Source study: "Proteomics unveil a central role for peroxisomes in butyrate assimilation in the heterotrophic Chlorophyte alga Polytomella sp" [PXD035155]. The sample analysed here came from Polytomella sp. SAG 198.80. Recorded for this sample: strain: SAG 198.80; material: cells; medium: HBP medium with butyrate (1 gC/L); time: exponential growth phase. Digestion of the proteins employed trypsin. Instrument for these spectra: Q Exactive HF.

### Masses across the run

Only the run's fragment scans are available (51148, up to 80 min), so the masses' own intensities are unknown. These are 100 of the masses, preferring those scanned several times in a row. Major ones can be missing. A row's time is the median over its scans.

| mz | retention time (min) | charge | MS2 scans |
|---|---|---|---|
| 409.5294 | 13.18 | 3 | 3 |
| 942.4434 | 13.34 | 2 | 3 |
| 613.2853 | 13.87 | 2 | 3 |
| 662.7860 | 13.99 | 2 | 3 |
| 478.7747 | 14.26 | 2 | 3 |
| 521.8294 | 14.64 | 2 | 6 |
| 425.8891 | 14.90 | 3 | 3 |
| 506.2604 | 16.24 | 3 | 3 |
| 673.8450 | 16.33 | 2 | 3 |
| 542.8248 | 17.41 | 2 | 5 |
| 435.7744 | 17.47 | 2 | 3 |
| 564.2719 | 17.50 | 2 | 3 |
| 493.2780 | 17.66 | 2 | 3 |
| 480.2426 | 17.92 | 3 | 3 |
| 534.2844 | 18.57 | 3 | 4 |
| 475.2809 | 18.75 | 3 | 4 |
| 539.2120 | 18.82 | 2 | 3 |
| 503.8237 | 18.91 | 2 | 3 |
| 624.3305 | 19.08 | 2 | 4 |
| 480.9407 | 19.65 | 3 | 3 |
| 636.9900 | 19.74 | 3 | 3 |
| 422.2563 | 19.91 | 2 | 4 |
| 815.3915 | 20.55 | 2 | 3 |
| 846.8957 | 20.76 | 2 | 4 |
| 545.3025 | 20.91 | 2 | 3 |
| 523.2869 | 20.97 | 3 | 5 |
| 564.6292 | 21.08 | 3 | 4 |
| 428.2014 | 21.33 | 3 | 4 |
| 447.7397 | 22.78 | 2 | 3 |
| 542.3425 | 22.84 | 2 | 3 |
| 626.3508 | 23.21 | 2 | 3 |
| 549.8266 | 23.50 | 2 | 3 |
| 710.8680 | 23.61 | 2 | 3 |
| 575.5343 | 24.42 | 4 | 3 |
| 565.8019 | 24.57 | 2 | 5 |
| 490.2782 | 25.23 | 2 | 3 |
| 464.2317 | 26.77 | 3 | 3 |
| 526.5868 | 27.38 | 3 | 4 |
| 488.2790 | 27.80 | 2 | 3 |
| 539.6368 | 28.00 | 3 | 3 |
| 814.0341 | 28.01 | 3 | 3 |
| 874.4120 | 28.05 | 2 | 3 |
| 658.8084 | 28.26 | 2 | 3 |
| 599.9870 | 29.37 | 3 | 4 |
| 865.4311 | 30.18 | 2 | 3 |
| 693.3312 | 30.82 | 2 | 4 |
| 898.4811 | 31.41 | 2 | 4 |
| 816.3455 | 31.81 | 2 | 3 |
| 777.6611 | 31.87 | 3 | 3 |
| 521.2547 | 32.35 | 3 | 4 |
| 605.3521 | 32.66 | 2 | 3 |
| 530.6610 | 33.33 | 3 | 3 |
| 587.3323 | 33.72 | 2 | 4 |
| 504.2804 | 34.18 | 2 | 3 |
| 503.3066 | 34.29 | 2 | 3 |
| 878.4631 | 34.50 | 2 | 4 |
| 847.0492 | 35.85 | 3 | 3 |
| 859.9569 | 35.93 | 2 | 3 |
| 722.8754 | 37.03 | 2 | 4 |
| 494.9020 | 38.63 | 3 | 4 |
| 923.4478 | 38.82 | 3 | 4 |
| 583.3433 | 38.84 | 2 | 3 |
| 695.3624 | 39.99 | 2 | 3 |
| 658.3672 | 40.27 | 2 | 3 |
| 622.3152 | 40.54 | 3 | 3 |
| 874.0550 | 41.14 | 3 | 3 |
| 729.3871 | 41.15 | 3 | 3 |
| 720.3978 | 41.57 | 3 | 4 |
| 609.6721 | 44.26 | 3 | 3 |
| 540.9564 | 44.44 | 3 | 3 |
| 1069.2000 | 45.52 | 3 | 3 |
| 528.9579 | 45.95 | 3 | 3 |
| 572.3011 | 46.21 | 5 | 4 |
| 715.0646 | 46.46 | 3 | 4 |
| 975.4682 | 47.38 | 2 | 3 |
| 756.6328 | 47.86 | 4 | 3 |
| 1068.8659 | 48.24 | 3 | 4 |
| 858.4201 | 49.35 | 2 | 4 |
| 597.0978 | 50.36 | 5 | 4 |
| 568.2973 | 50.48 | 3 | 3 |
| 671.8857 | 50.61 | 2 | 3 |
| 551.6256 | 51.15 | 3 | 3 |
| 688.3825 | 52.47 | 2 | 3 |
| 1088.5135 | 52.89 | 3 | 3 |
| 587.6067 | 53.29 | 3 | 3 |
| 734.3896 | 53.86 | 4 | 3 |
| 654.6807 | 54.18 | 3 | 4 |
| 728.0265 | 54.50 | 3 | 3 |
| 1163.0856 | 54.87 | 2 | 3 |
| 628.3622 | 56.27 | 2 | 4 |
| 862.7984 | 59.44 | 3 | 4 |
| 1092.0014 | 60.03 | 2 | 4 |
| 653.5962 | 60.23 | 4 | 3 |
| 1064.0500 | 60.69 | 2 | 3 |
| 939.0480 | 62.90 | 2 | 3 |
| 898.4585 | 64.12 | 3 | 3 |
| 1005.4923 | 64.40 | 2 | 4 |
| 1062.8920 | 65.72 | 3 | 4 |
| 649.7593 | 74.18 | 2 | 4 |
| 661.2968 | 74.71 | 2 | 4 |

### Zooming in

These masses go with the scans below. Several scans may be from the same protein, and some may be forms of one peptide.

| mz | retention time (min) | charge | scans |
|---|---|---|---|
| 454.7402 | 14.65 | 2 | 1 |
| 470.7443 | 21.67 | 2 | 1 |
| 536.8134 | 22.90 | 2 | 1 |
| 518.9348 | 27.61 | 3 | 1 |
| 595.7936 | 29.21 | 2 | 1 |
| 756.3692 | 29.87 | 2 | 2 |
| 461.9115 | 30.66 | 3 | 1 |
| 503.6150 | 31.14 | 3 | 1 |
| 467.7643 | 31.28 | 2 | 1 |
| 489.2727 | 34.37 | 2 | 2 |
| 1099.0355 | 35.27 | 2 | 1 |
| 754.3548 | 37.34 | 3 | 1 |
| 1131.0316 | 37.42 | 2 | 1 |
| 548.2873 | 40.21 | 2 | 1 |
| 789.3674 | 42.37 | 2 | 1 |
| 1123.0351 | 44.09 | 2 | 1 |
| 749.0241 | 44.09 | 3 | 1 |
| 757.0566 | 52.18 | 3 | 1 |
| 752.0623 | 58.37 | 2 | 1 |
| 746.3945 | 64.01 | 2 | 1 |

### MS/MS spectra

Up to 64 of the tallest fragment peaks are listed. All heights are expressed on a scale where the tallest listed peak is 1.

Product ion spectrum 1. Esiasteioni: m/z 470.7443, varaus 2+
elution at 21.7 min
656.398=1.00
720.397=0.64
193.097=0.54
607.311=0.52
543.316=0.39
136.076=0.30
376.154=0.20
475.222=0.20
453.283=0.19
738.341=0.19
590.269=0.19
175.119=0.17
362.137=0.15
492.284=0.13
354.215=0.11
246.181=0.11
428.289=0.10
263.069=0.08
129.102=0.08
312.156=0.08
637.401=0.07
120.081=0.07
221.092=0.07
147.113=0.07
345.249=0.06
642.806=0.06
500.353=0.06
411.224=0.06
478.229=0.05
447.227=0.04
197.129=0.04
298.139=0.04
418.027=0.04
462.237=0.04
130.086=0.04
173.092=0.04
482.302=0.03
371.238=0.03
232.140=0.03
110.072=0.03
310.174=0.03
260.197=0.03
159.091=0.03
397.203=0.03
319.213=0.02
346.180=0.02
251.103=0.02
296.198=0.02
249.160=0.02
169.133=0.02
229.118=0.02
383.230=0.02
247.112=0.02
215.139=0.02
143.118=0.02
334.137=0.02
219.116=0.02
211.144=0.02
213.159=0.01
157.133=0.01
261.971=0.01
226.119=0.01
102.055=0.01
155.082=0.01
ID: GYLDM[Oxidation]VVK - near certain
Protein: NADH-cytochrome b5 reductase (PPAR00522_LOCUS2090, A0A7S0ULK4, Polytomella parva)
Peak identities:
129.102	y1-H2O+
130.086	y1-NH3+
136.076	imm(Y)
147.113	y1+
193.097	a2+
221.092	b2+
246.181	y2+
345.249	y3+
346.180	internal M[Oxidation]VV
362.137	internal DM[Oxidation]V
376.154	internal LDM[Oxidation]
428.289	y4-CH4SO+
475.222	internal LDM[Oxidation]V
492.284	y4+
543.316	y5-CH4SO+
607.311	y5+
656.398	y6-CH4SO+
720.397	y6+

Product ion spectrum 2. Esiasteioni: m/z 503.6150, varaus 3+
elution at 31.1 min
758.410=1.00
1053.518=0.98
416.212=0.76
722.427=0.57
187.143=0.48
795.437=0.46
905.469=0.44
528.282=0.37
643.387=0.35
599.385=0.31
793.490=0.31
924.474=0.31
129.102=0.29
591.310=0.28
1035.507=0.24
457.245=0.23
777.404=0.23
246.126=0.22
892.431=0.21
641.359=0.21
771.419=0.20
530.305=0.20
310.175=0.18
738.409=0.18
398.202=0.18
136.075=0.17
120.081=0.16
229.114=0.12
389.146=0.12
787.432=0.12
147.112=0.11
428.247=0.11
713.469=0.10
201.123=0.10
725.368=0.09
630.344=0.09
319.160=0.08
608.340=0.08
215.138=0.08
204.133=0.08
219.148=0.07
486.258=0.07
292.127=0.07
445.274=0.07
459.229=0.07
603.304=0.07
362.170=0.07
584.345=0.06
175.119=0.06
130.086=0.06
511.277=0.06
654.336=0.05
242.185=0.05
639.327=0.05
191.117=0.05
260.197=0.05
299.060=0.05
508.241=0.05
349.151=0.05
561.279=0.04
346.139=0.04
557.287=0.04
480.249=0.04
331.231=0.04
ID: TILKEEGPLAFYK - near certain
Protein: Mitochondrial carrier protein (PPAR00522_LOCUS17416, A0A7S0YN92, Polytomella parva)
Peak identities:
120.081	imm(F)
129.102	y1-H2O+
130.086	y1-NH3+
136.075	imm(Y)
147.112	y1+
187.143	a2+
215.138	b2+
310.175	y2+
457.245	y3+
528.282	y4+
591.310	y10++
641.359	y5+
738.409	y6+
771.419	b7+
795.437	y7+
924.474	y8+
1035.507	y9-H2O+
1053.518	y9+

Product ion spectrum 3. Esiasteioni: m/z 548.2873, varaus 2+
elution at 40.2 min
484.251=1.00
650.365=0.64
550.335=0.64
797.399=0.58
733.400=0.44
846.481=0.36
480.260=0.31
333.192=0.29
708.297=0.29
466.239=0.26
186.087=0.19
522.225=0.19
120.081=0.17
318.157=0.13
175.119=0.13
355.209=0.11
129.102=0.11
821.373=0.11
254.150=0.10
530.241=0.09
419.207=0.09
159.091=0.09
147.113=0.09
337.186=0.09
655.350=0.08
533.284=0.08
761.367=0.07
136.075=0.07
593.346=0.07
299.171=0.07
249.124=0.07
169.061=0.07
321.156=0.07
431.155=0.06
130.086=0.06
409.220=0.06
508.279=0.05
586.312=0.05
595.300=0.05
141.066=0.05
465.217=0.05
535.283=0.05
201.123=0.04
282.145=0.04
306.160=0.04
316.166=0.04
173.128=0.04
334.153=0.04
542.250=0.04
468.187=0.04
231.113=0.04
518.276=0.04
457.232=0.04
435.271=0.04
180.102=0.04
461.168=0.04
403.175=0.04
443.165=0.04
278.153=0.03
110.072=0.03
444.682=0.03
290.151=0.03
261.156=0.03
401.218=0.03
ID: ANLM[Oxidation]GLFWK - near certain
Protein: NADH-cytochrome b5 reductase (PPAR00522_LOCUS2090, A0A7S0ULK4, Polytomella parva)
Peak identities:
120.081	imm(F)
129.102	y1-H2O+
130.086	y1-NH3+
147.113	y1+
159.091	imm(W)
169.061	b2-NH3+
186.087	b2+
282.145	b3-NH3+
299.171	b3+
316.166	y2-NH3+
333.192	y2+
465.217	internal M[Oxidation]GLF
480.260	y3+
593.346	y4+
650.365	y5+
733.400	y6-CH4SO+
797.399	y6+
846.481	y7-CH4SO+

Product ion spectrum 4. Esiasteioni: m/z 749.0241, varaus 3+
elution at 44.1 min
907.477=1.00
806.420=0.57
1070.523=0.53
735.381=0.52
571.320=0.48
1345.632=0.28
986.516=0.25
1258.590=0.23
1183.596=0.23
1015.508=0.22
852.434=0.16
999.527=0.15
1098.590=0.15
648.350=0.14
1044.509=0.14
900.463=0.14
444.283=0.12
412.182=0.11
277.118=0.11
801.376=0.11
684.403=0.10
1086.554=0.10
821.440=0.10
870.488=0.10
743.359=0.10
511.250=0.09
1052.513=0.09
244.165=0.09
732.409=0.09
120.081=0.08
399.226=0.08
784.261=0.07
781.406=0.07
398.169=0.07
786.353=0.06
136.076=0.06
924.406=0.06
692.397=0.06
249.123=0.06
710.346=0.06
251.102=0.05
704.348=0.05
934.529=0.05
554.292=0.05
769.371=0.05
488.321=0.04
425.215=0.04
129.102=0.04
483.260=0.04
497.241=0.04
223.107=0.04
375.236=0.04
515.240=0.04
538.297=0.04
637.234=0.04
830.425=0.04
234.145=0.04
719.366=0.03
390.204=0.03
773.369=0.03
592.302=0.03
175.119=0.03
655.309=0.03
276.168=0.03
ID: FELPEGQVSGMYTASC[Carbamidomethyl]LVTR - near certain
Protein: NADH-cytochrome b5 reductase (PPAR00522_LOCUS2090, A0A7S0ULK4, Polytomella parva)
Peak identities:
120.081	imm(F)
136.076	imm(Y)
175.119	y1+
249.123	a2+
276.168	y2+
277.118	b2+
375.236	y3+
390.204	b3+
412.182	internal PEGQ
488.321	y4+
511.250	internal PEGQV
648.350	y5+
655.309	b6-H2O+
735.381	y6+
743.359	precursor-NH3+++
801.376	b7+
806.420	y7+
900.463	b8+
907.477	y8+
1044.509	b10+
1052.513	y9-H2O+
1070.523	y9+
1258.590	y11+
1345.632	y12+

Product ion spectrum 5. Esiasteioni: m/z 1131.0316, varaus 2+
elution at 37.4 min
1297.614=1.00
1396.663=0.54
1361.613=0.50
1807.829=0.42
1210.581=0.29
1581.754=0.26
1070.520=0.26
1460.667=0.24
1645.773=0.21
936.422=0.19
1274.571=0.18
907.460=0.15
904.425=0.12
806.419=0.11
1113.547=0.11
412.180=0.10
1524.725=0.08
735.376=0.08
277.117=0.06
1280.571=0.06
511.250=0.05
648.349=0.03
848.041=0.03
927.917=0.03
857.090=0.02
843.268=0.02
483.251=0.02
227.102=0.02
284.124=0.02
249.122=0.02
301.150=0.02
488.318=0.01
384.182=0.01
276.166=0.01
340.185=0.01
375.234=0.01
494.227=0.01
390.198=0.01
Relative to scan 4, this peptide measures about 16.00 Da heavier. Recurring here: that scan's y2+, y3+, y4+, y5+, y6+, y7+, y8+ and y9+. Moved by the same mass: that scan's y11+ to 1274.571, y12+ to 1361.613.
ID: FELPEGQVSGM[Oxidation]YTASC[Carbamidomethyl]LVTR - near certain
Protein: NADH-cytochrome b5 reductase (PPAR00522_LOCUS2090, A0A7S0ULK4, Polytomella parva)
Peak identities:
249.122	a2+
276.166	y2+
277.117	b2+
284.124	internal PEG
340.185	internal ELP
375.234	y3+
390.198	b3+
412.180	internal PEGQ
488.318	y4+
511.250	internal PEGQV
648.349	y5+
735.376	y6+
806.419	y7+
907.460	y8+
927.917	y17-NH3++
936.422	y17++
1070.520	y9+
1210.581	y11-CH4SO+
1274.571	y11+
1297.614	y12-CH4SO+
1361.613	y12+
1460.667	y13+
1581.754	y15-CH4SO+
1645.773	y15+

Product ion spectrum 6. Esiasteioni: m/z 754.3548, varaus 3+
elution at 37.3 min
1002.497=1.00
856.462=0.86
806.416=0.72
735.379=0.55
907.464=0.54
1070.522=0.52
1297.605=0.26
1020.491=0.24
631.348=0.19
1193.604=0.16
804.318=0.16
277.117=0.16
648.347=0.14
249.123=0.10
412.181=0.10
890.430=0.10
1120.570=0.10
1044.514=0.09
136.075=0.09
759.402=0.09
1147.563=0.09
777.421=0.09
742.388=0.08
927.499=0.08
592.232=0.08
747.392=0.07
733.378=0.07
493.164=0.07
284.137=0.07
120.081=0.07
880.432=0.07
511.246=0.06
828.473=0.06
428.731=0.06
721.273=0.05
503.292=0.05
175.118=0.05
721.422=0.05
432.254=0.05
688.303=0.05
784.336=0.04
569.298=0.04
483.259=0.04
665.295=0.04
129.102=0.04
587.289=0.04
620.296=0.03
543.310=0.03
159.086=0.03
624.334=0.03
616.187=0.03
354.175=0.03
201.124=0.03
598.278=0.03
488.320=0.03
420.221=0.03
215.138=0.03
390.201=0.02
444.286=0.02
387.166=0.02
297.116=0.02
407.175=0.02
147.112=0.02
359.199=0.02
The same neutral mass as scan 5, in a different charge state and at about the same time. The peaks in common include scan 5's b2+, b3+, y4+, y5+, y6+, y7+, y8+ and y9+.
ID: FELPEGQVSGM[Oxidation]YTASC[Carbamidomethyl]LVTR - near certain
Protein: NADH-cytochrome b5 reductase (PPAR00522_LOCUS2090, A0A7S0ULK4, Polytomella parva)
Peak identities:
120.081	imm(F)
136.075	imm(Y)
175.118	y1+
249.123	a2+
277.117	b2+
390.201	b3+
412.181	internal PEGQ
488.320	y4+
511.246	internal PEGQV
598.278	internal PEGQVS
648.347	y5+
735.379	y6+
806.416	y7+
890.430	y8-NH3+
907.464	y8+
1070.522	y9+

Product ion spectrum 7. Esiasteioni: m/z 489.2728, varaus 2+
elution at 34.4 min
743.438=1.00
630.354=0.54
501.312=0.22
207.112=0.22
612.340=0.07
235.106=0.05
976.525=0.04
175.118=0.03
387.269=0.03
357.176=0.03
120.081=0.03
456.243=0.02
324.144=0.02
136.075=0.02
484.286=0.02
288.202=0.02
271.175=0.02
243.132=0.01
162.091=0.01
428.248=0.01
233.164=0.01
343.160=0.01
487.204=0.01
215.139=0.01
ID: SFLENVIR - near certain
Protein: Histone H4 (PPAR00522_LOCUS3105, A0A6U0UCU0, Polytomella parva)
Peak identities:
120.081	imm(F)
175.118	y1+
207.112	a2+
215.139	internal LE-CO
235.106	b2+
243.132	internal LE
271.175	y2-NH3+
288.202	y2+
343.160	internal ENV
357.176	internal LEN
387.269	y3+
456.243	internal LENV
484.286	y4-NH3+
501.312	y4+
612.340	y5-H2O+
630.354	y5+
743.438	y6+

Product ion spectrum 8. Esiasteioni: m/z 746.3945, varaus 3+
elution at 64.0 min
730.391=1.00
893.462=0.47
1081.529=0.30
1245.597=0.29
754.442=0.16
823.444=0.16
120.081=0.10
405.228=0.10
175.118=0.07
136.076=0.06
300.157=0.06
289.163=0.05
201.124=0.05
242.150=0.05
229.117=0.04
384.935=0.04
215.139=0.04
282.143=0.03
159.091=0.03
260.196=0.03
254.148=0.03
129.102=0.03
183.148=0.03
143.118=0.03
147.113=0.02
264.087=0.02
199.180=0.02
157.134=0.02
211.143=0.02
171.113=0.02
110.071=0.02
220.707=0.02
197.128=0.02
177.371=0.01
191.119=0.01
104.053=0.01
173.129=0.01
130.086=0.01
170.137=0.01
ID: LGTGAIAGIIAMSSTYPLDMVR - very likely
Protein: Mitochondrial carrier protein (PPAR00522_LOCUS17416, A0A7S0YN92, Polytomella parva)
Peak identities:
104.053	imm(M)
136.076	imm(Y)
143.118	a2+
171.113	b2+
175.118	y1+
183.148	internal PL-CO
201.124	internal LD-CO
211.143	internal PL
229.117	internal LD
242.150	internal GAI
254.148	b3-H2O+
405.228	y3+
730.391	y6+
754.442	b9+
893.462	y7+
1081.529	y9+

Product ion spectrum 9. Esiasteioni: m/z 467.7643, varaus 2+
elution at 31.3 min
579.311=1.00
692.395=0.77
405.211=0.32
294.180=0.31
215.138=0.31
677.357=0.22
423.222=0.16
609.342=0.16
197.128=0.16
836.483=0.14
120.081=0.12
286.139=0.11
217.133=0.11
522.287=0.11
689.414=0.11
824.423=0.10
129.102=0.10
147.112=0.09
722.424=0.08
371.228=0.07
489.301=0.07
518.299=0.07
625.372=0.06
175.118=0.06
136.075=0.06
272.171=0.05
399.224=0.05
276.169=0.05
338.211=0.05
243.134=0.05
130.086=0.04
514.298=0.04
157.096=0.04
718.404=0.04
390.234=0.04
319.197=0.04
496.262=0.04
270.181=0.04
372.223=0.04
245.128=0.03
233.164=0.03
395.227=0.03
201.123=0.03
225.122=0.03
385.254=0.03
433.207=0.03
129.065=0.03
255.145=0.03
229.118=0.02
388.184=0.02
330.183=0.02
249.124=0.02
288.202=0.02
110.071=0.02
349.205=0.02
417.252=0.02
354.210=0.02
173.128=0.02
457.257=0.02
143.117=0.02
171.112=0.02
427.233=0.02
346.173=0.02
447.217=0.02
ID: EILGVEFK - near certain
Protein: Mitochondrial carrier protein (PPAR00522_LOCUS17416, A0A7S0YN92, Polytomella parva)
Peak identities:
120.081	imm(F)
129.102	y1-H2O+
130.086	y1-NH3+
143.117	internal LG-CO
147.112	y1+
157.096	internal GV
171.112	internal LG
201.123	internal VE-CO
215.138	a2+
225.122	b2-H2O+
229.118	internal VE
243.134	b2+
270.181	internal LGV
276.169	y2-H2O+
286.139	internal GVE
294.180	y2+
395.227	b4-H2O+
399.224	internal LGVE
405.211	y3-H2O+
423.222	y3+
433.207	internal GVEF
522.287	y4+
579.311	y5+
692.395	y6+

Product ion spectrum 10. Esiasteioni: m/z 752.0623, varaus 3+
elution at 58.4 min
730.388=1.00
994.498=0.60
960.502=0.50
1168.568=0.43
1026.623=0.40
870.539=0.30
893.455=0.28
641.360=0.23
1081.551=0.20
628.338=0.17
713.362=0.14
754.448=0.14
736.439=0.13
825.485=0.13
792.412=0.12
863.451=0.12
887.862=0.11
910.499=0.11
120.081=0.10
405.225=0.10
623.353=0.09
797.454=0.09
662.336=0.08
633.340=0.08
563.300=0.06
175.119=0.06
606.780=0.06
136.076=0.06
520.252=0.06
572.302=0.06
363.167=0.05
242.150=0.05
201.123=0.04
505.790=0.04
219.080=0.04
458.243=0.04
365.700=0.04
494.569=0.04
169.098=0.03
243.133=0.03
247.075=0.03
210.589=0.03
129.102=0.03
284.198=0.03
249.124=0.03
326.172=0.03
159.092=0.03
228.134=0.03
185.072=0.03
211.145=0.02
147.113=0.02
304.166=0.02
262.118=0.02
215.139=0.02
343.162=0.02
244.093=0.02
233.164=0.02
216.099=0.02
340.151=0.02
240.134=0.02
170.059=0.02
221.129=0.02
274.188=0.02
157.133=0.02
ID: LGTGAIAGIIAM[Oxidation]SSTYPLDMVR isolated at M+1 - near certain
Protein: Mitochondrial carrier protein (PPAR00522_LOCUS17416, A0A7S0YN92, Polytomella parva)
Peak identities:
136.076	imm(Y)
175.119	y1+
211.145	internal PL
216.099	internal GTG
219.080	internal AM[Oxidation]
242.150	internal GAI
247.075	internal DM
274.188	y2+
284.198	internal GII
326.172	internal PLD
365.700	y6++
405.225	y3+
520.252	y4+
623.353	b8-H2O+
633.340	y5+
641.360	b8+
713.362	y6-NH3+
730.388	y6+
736.439	b9-H2O+
754.448	b9+
893.455	y7+
994.498	y8+
1081.551	y9+
1168.568	y10+

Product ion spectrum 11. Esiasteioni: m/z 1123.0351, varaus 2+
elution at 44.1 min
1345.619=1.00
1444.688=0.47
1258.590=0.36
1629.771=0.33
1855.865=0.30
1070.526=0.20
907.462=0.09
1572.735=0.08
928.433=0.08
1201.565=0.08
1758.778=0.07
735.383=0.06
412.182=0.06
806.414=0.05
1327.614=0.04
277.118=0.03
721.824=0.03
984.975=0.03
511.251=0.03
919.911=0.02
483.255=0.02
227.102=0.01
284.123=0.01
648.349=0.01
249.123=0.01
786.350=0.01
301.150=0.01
The same neutral mass as scan 4, at another charge and at about the same time. Shared peaks include that scan's b2+, y5+, y6+, y7+, y8+, y9+, y11+ and y12+.
ID: FELPEGQVSGMYTASC[Carbamidomethyl]LVTR - near certain
Protein: NADH-cytochrome b5 reductase (PPAR00522_LOCUS2090, A0A7S0ULK4, Polytomella parva)
Peak identities:
227.102	internal PE
249.123	a2+
277.118	b2+
284.123	internal PEG
412.182	internal PEGQ
511.251	internal PEGQV
648.349	y5+
735.383	y6+
806.414	y7+
907.462	y8+
928.433	y17++
984.975	y18++
1070.526	y9+
1201.565	y10+
1258.590	y11+
1327.614	y12-H2O+
1345.619	y12+
1444.688	y13+
1572.735	y14+
1629.771	y15+
1855.865	y17+

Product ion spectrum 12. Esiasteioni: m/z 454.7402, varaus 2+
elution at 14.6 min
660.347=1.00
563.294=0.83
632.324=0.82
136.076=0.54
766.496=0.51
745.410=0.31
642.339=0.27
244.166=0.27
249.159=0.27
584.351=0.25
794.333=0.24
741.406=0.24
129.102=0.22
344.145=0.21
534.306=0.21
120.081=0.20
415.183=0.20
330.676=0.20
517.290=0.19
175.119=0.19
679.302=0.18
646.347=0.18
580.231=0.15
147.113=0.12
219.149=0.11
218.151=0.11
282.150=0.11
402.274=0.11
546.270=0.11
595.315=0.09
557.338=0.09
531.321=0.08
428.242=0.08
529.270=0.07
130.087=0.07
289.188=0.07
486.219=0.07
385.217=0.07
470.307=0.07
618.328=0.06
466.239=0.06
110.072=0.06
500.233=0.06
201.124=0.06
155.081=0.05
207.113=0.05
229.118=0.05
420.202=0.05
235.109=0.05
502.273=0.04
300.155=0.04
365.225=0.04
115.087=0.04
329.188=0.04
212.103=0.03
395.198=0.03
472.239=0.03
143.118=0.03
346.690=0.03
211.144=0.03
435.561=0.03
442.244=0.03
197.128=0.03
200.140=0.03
ID: YIDDLAAK - near certain
Protein: NADH-cytochrome b5 reductase (PPAR00522_LOCUS2090, A0A7S0ULK4, Polytomella parva)
Peak identities:
129.102	y1-H2O+
130.087	y1-NH3+
136.076	imm(Y)
147.113	y1+
200.140	y2-H2O+
201.124	y2-NH3+
218.151	y2+
249.159	a2+
289.188	y3+
300.155	internal DLA
344.145	internal IDD
402.274	y4+
415.183	internal DDLA
517.290	y5+
632.324	y6+
745.410	y7+

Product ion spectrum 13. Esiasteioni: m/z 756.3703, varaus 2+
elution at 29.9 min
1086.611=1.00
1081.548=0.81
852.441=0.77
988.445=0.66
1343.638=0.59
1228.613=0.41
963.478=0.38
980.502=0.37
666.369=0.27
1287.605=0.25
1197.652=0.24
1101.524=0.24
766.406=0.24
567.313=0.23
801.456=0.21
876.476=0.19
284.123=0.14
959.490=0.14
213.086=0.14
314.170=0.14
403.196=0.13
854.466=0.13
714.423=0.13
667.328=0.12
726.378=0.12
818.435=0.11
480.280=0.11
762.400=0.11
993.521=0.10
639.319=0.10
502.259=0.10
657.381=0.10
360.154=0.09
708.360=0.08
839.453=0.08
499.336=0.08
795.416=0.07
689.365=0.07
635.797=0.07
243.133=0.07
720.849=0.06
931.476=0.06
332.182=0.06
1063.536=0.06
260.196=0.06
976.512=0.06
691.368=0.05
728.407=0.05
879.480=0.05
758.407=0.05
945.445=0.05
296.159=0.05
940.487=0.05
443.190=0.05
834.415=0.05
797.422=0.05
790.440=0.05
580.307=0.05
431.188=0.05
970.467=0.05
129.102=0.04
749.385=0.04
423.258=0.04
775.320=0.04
ID: APDFTQGEVSGYLK - near certain
Protein: NADH-cytochrome b5 reductase (PPAR00522_LOCUS2090, A0A7S0ULK4, Polytomella parva)
Peak identities:
129.102	y1-H2O+
213.086	internal PD
260.196	y2+
284.123	b3+
360.154	internal PDF
403.196	a4+
423.258	y3+
431.188	b4+
480.280	y4+
567.313	y5+
666.369	y6+
720.849	y13++
795.416	y7+
852.441	y8+
963.478	y9-NH3+
980.502	y9+
1063.536	y10-H2O+
1081.548	y10+
1228.613	y11+
1343.638	y12+
Looks chimeric with: KVVC[Carbamidomethyl]GLASSGPSQNLVSTFANK/3 at m/z 755.39, with y5+ 580.307, b7+ 728.407, y7+ 766.406, b10+ 959.490

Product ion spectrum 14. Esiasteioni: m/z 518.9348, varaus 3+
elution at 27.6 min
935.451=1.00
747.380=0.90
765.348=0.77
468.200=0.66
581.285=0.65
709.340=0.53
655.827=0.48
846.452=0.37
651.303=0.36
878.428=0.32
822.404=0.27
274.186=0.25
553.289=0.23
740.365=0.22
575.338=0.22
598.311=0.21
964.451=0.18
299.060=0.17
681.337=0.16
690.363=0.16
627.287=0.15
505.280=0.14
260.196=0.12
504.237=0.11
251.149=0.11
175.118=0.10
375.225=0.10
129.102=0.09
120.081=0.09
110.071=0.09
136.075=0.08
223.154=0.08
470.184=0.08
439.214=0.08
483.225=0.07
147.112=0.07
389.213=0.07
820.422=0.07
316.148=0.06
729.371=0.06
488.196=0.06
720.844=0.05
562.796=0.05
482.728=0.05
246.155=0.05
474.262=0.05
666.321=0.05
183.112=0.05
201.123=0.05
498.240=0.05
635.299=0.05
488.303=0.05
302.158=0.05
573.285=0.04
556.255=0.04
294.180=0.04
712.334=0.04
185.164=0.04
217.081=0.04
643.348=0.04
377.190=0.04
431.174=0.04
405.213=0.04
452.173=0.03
ID: HIC[Carbamidomethyl]GLQVGDSLDLK - near certain
Protein: NADH-cytochrome b5 reductase (PPAR00522_LOCUS2090, A0A7S0ULK4, Polytomella parva)
Peak identities:
110.071	imm(H)
129.102	y1-H2O+
147.112	y1+
223.154	a2+
251.149	b2+
260.196	y2+
316.148	internal DSL
375.225	y3+
431.174	internal DSLD
468.200	b4+
488.303	y4+
553.289	a5+
575.338	y5+
581.285	b5+
690.363	y6+
709.340	b6+
729.371	y7-H2O+
747.380	y7+
846.452	y8+

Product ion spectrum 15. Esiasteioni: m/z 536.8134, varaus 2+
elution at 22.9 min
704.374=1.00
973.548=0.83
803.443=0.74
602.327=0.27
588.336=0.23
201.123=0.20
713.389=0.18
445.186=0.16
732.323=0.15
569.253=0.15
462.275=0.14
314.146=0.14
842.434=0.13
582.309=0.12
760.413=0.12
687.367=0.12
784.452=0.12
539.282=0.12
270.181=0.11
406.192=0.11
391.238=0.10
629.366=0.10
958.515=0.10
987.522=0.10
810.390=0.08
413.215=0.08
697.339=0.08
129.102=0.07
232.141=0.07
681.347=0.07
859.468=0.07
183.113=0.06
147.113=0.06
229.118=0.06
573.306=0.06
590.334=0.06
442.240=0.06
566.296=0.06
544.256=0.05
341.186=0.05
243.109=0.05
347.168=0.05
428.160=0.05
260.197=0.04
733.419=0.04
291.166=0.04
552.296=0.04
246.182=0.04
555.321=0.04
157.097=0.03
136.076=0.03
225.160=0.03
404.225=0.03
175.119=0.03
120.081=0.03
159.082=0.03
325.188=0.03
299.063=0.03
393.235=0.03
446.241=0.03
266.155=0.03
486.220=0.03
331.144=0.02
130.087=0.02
ID: VGLVNQAMIK - near certain
Protein: NADH-cytochrome b5 reductase (PPAR00522_LOCUS2090, A0A7S0ULK4, Polytomella parva)
Peak identities:
129.102	a2+
130.087	y1-NH3+
147.113	y1+
157.097	b2+
243.109	internal NQ
260.197	y2+
270.181	b3+
314.146	internal NQA
331.144	internal QAM
391.238	y3+
413.215	internal VNQA
445.186	internal NQAM
462.275	y4+
573.306	y5-NH3+
590.334	y5+
704.374	y6+
803.443	y7+
973.548	y9+

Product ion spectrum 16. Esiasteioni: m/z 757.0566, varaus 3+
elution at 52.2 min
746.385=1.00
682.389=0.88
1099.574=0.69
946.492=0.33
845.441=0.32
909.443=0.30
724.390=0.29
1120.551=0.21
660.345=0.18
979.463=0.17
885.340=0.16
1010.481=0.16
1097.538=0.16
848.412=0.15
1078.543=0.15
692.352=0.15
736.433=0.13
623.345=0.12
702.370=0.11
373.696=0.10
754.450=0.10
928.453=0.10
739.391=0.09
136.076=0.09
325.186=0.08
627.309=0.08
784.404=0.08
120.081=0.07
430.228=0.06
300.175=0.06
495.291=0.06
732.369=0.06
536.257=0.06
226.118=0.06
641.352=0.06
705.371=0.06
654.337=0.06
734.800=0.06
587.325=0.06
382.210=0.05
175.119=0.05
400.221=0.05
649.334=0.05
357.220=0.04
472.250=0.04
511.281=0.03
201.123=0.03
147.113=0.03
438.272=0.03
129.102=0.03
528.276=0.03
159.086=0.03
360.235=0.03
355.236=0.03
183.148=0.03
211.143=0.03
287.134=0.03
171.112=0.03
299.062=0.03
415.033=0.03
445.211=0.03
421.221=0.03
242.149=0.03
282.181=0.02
Against scan 8, the neutral mass is about 31.99 Da heavier. Shared peaks include that scan's b2+, b9+ and y1+.
ID: LGTGAIAGIIAM[Oxidation]SSTYPLDM[Oxidation]VR - near certain
Protein: Mitochondrial carrier protein (PPAR00522_LOCUS17416, A0A7S0YN92, Polytomella parva)
Peak identities:
136.076	imm(Y)
171.112	b2+
175.119	y1+
242.149	internal GAI
287.134	internal GTGA
355.236	internal IAGI
373.696	y6++
382.210	b5-H2O+
400.221	b5+
421.221	y3+
472.250	y4-CH4SO+
495.291	b6-H2O+
536.257	y4+
623.345	b8-H2O+
641.352	b8+
649.334	y5+
682.389	y6-CH4SO+
736.433	b9-H2O+
746.385	y6+
754.450	b9+
909.443	y7+
946.492	y8-CH4SO+
1010.481	y8+
1078.543	y21++
1097.538	y9+

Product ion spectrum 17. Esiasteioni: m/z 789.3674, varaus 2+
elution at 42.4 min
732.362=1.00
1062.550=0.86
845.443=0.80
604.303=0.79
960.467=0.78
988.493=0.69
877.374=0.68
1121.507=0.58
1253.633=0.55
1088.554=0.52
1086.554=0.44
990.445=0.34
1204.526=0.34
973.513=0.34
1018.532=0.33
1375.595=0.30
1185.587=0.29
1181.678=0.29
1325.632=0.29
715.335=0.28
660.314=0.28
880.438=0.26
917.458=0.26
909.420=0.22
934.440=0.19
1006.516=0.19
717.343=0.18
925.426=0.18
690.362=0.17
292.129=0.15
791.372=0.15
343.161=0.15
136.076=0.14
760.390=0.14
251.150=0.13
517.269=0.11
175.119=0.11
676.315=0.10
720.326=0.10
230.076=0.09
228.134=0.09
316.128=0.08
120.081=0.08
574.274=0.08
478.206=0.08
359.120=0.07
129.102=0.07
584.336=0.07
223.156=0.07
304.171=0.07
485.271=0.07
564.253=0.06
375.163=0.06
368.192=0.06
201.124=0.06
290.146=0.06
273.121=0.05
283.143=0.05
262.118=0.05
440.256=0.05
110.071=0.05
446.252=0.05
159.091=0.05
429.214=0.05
ID: DNLIMIC[Carbamidomethyl]GPPGMMK isolated at M+1 - very likely
Protein: NADH-cytochrome b5 reductase (PPAR00522_LOCUS2090, A0A7S0ULK4, Polytomella parva)
Peak identities:
129.102	y1-H2O+
230.076	b2+
343.161	b3+
660.314	y6+
717.343	y7+
877.374	y8+
990.445	y9+
1121.507	y10+

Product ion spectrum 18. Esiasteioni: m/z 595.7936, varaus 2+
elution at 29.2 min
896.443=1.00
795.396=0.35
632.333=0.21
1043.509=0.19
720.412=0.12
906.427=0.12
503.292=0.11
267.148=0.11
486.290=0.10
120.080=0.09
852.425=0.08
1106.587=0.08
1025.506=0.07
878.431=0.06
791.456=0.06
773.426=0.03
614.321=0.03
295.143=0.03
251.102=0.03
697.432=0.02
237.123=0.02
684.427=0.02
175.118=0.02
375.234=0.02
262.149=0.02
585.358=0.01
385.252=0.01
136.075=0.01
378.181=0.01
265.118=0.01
ID: FFTYEQLSR - near certain
Protein: Mitochondrial carrier protein (PPAR00522_LOCUS17416, A0A7S0YN92, Polytomella parva)
Peak identities:
120.080	imm(F)
136.075	imm(Y)
175.118	y1+
237.123	internal TY-CO
262.149	y2+
265.118	internal TY
267.148	a2+
295.143	b2+
375.234	y3+
378.181	b3-H2O+
503.292	y4+
614.321	y5-H2O+
632.333	y5+
795.396	y6+
878.431	y7-H2O+
896.443	y7+
1025.506	y8-H2O+
1043.509	y8+

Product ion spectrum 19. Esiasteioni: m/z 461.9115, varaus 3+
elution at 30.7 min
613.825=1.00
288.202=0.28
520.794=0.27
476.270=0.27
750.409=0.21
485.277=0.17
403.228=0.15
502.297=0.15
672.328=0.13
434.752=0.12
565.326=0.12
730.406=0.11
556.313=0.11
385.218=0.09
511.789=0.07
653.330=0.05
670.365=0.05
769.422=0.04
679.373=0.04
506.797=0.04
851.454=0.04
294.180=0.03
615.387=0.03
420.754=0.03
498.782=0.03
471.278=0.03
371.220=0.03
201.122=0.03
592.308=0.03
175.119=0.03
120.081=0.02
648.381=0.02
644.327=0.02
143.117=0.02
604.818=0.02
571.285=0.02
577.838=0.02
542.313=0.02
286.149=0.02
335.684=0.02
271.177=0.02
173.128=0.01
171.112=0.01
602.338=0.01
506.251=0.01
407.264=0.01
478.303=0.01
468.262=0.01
ID: TVREEGFSALFK - very likely
Protein: Mitochondrial carrier protein (PPAR00522_LOCUS17416, A0A7S0YN92, Polytomella parva)
Peak identities:
120.081	imm(F)
173.128	a2+
201.122	b2+
294.180	y2+
385.218	y7++
407.264	y3+
468.262	b4-H2O+
478.303	y4+
565.326	y5+
592.308	y10++
672.328	b6+
769.422	y7+

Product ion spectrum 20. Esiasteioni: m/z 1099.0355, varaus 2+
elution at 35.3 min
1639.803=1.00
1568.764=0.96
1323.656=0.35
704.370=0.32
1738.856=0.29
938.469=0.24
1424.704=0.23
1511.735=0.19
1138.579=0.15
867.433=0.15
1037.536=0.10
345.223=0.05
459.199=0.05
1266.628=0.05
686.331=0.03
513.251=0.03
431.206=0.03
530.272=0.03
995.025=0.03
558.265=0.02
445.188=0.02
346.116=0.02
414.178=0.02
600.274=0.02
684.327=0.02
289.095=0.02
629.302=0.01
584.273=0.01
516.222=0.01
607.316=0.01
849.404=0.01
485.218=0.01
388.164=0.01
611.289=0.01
ID: LGC[Carbamidomethyl]GAVAGSTGQTVAYPFDVAR - near certain
Protein: Mitochondrial carrier protein (PPAR00522_LOCUS17416, A0A7S0YN92, Polytomella parva)
Peak identities:
289.095	internal C[Carbamidomethyl]GA
345.223	y3+
346.116	internal GC[Carbamidomethyl]GA
388.164	b4+
431.206	a5+
459.199	b5+
530.272	a6+
558.265	b6+
607.316	y5+
611.289	b7-H2O+
629.302	b7+
686.331	b8+
704.370	y6+
867.433	y7+
938.469	y8+
1037.536	y9+
1138.579	y10+
1266.628	y11+
1323.656	y12+
1424.704	y13+
1511.735	y14+
1568.764	y15+
1639.803	y16+
1738.856	y17+

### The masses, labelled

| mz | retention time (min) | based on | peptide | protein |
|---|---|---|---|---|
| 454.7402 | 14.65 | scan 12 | YIDDLAAK | NADH-cytochrome b5 reductase (A0A7S0ULK4) |
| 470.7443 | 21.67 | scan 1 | GYLDM[Oxidation]VVK | NADH-cytochrome b5 reductase (A0A7S0ULK4) |
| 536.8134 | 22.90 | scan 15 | VGLVNQAMIK | NADH-cytochrome b5 reductase (A0A7S0ULK4) |
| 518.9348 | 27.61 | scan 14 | HIC[Carbamidomethyl]GLQVGDSLDLK | NADH-cytochrome b5 reductase (A0A7S0ULK4) |
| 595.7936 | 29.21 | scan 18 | FFTYEQLSR | Mitochondrial carrier protein (A0A7S0YN92) |
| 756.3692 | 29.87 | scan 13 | APDFTQGEVSGYLK | NADH-cytochrome b5 reductase (A0A7S0ULK4) |
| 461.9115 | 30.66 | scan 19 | TVREEGFSALFK | Mitochondrial carrier protein (A0A7S0YN92) |
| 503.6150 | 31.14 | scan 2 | TILKEEGPLAFYK | Mitochondrial carrier protein (A0A7S0YN92) |
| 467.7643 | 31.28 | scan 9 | EILGVEFK | Mitochondrial carrier protein (A0A7S0YN92) |
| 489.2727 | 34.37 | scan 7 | SFLENVIR | Histone H4 (A0A6U0UCU0) |
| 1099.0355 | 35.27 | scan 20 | LGC[Carbamidomethyl]GAVAGSTGQTVAYPFDVAR | Mitochondrial carrier protein (A0A7S0YN92) |
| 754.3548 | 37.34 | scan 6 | FELPEGQVSGM[Oxidation]YTASC[Carbamidomethyl]LVTR | NADH-cytochrome b5 reductase (A0A7S0ULK4) |
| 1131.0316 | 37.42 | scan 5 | FELPEGQVSGM[Oxidation]YTASC[Carbamidomethyl]LVTR | NADH-cytochrome b5 reductase (A0A7S0ULK4) |
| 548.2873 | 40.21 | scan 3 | ANLM[Oxidation]GLFWK | NADH-cytochrome b5 reductase (A0A7S0ULK4) |
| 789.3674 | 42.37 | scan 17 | DNLIMIC[Carbamidomethyl]GPPGMMK isolated at M+1 | NADH-cytochrome b5 reductase (A0A7S0ULK4) |
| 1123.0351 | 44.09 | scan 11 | FELPEGQVSGMYTASC[Carbamidomethyl]LVTR | NADH-cytochrome b5 reductase (A0A7S0ULK4) |
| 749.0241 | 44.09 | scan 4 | FELPEGQVSGMYTASC[Carbamidomethyl]LVTR | NADH-cytochrome b5 reductase (A0A7S0ULK4) |
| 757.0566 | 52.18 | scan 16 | LGTGAIAGIIAM[Oxidation]SSTYPLDM[Oxidation]VR | Mitochondrial carrier protein (A0A7S0YN92) |
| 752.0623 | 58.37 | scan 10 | LGTGAIAGIIAM[Oxidation]SSTYPLDMVR isolated at M+1 | Mitochondrial carrier protein (A0A7S0YN92) |
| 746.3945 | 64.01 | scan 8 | LGTGAIAGIIAMSSTYPLDMVR | Mitochondrial carrier protein (A0A7S0YN92) |

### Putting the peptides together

- Scans 1, 3, 4, 5, 6, 11, 12, 13, 14, 15 and 17: 8 peptides of NADH-cytochrome b5 reductase (PPAR00522_LOCUS2090, A0A7S0ULK4, Polytomella parva). These scans cover residues 64-83, 107-114, 124-137, 199-206, 219-227, 230-239, 248-261 and 268-281 of its 293 residues.
- Scans 2, 8, 9, 10, 16, 18, 19 and 20: 6 peptides of Mitochondrial carrier protein (PPAR00522_LOCUS17416, A0A7S0YN92, Polytomella parva). These scans cover residues 108-116, 137-158, 180-192, 237-258, 292-303 and 328-335 of its 338 residues.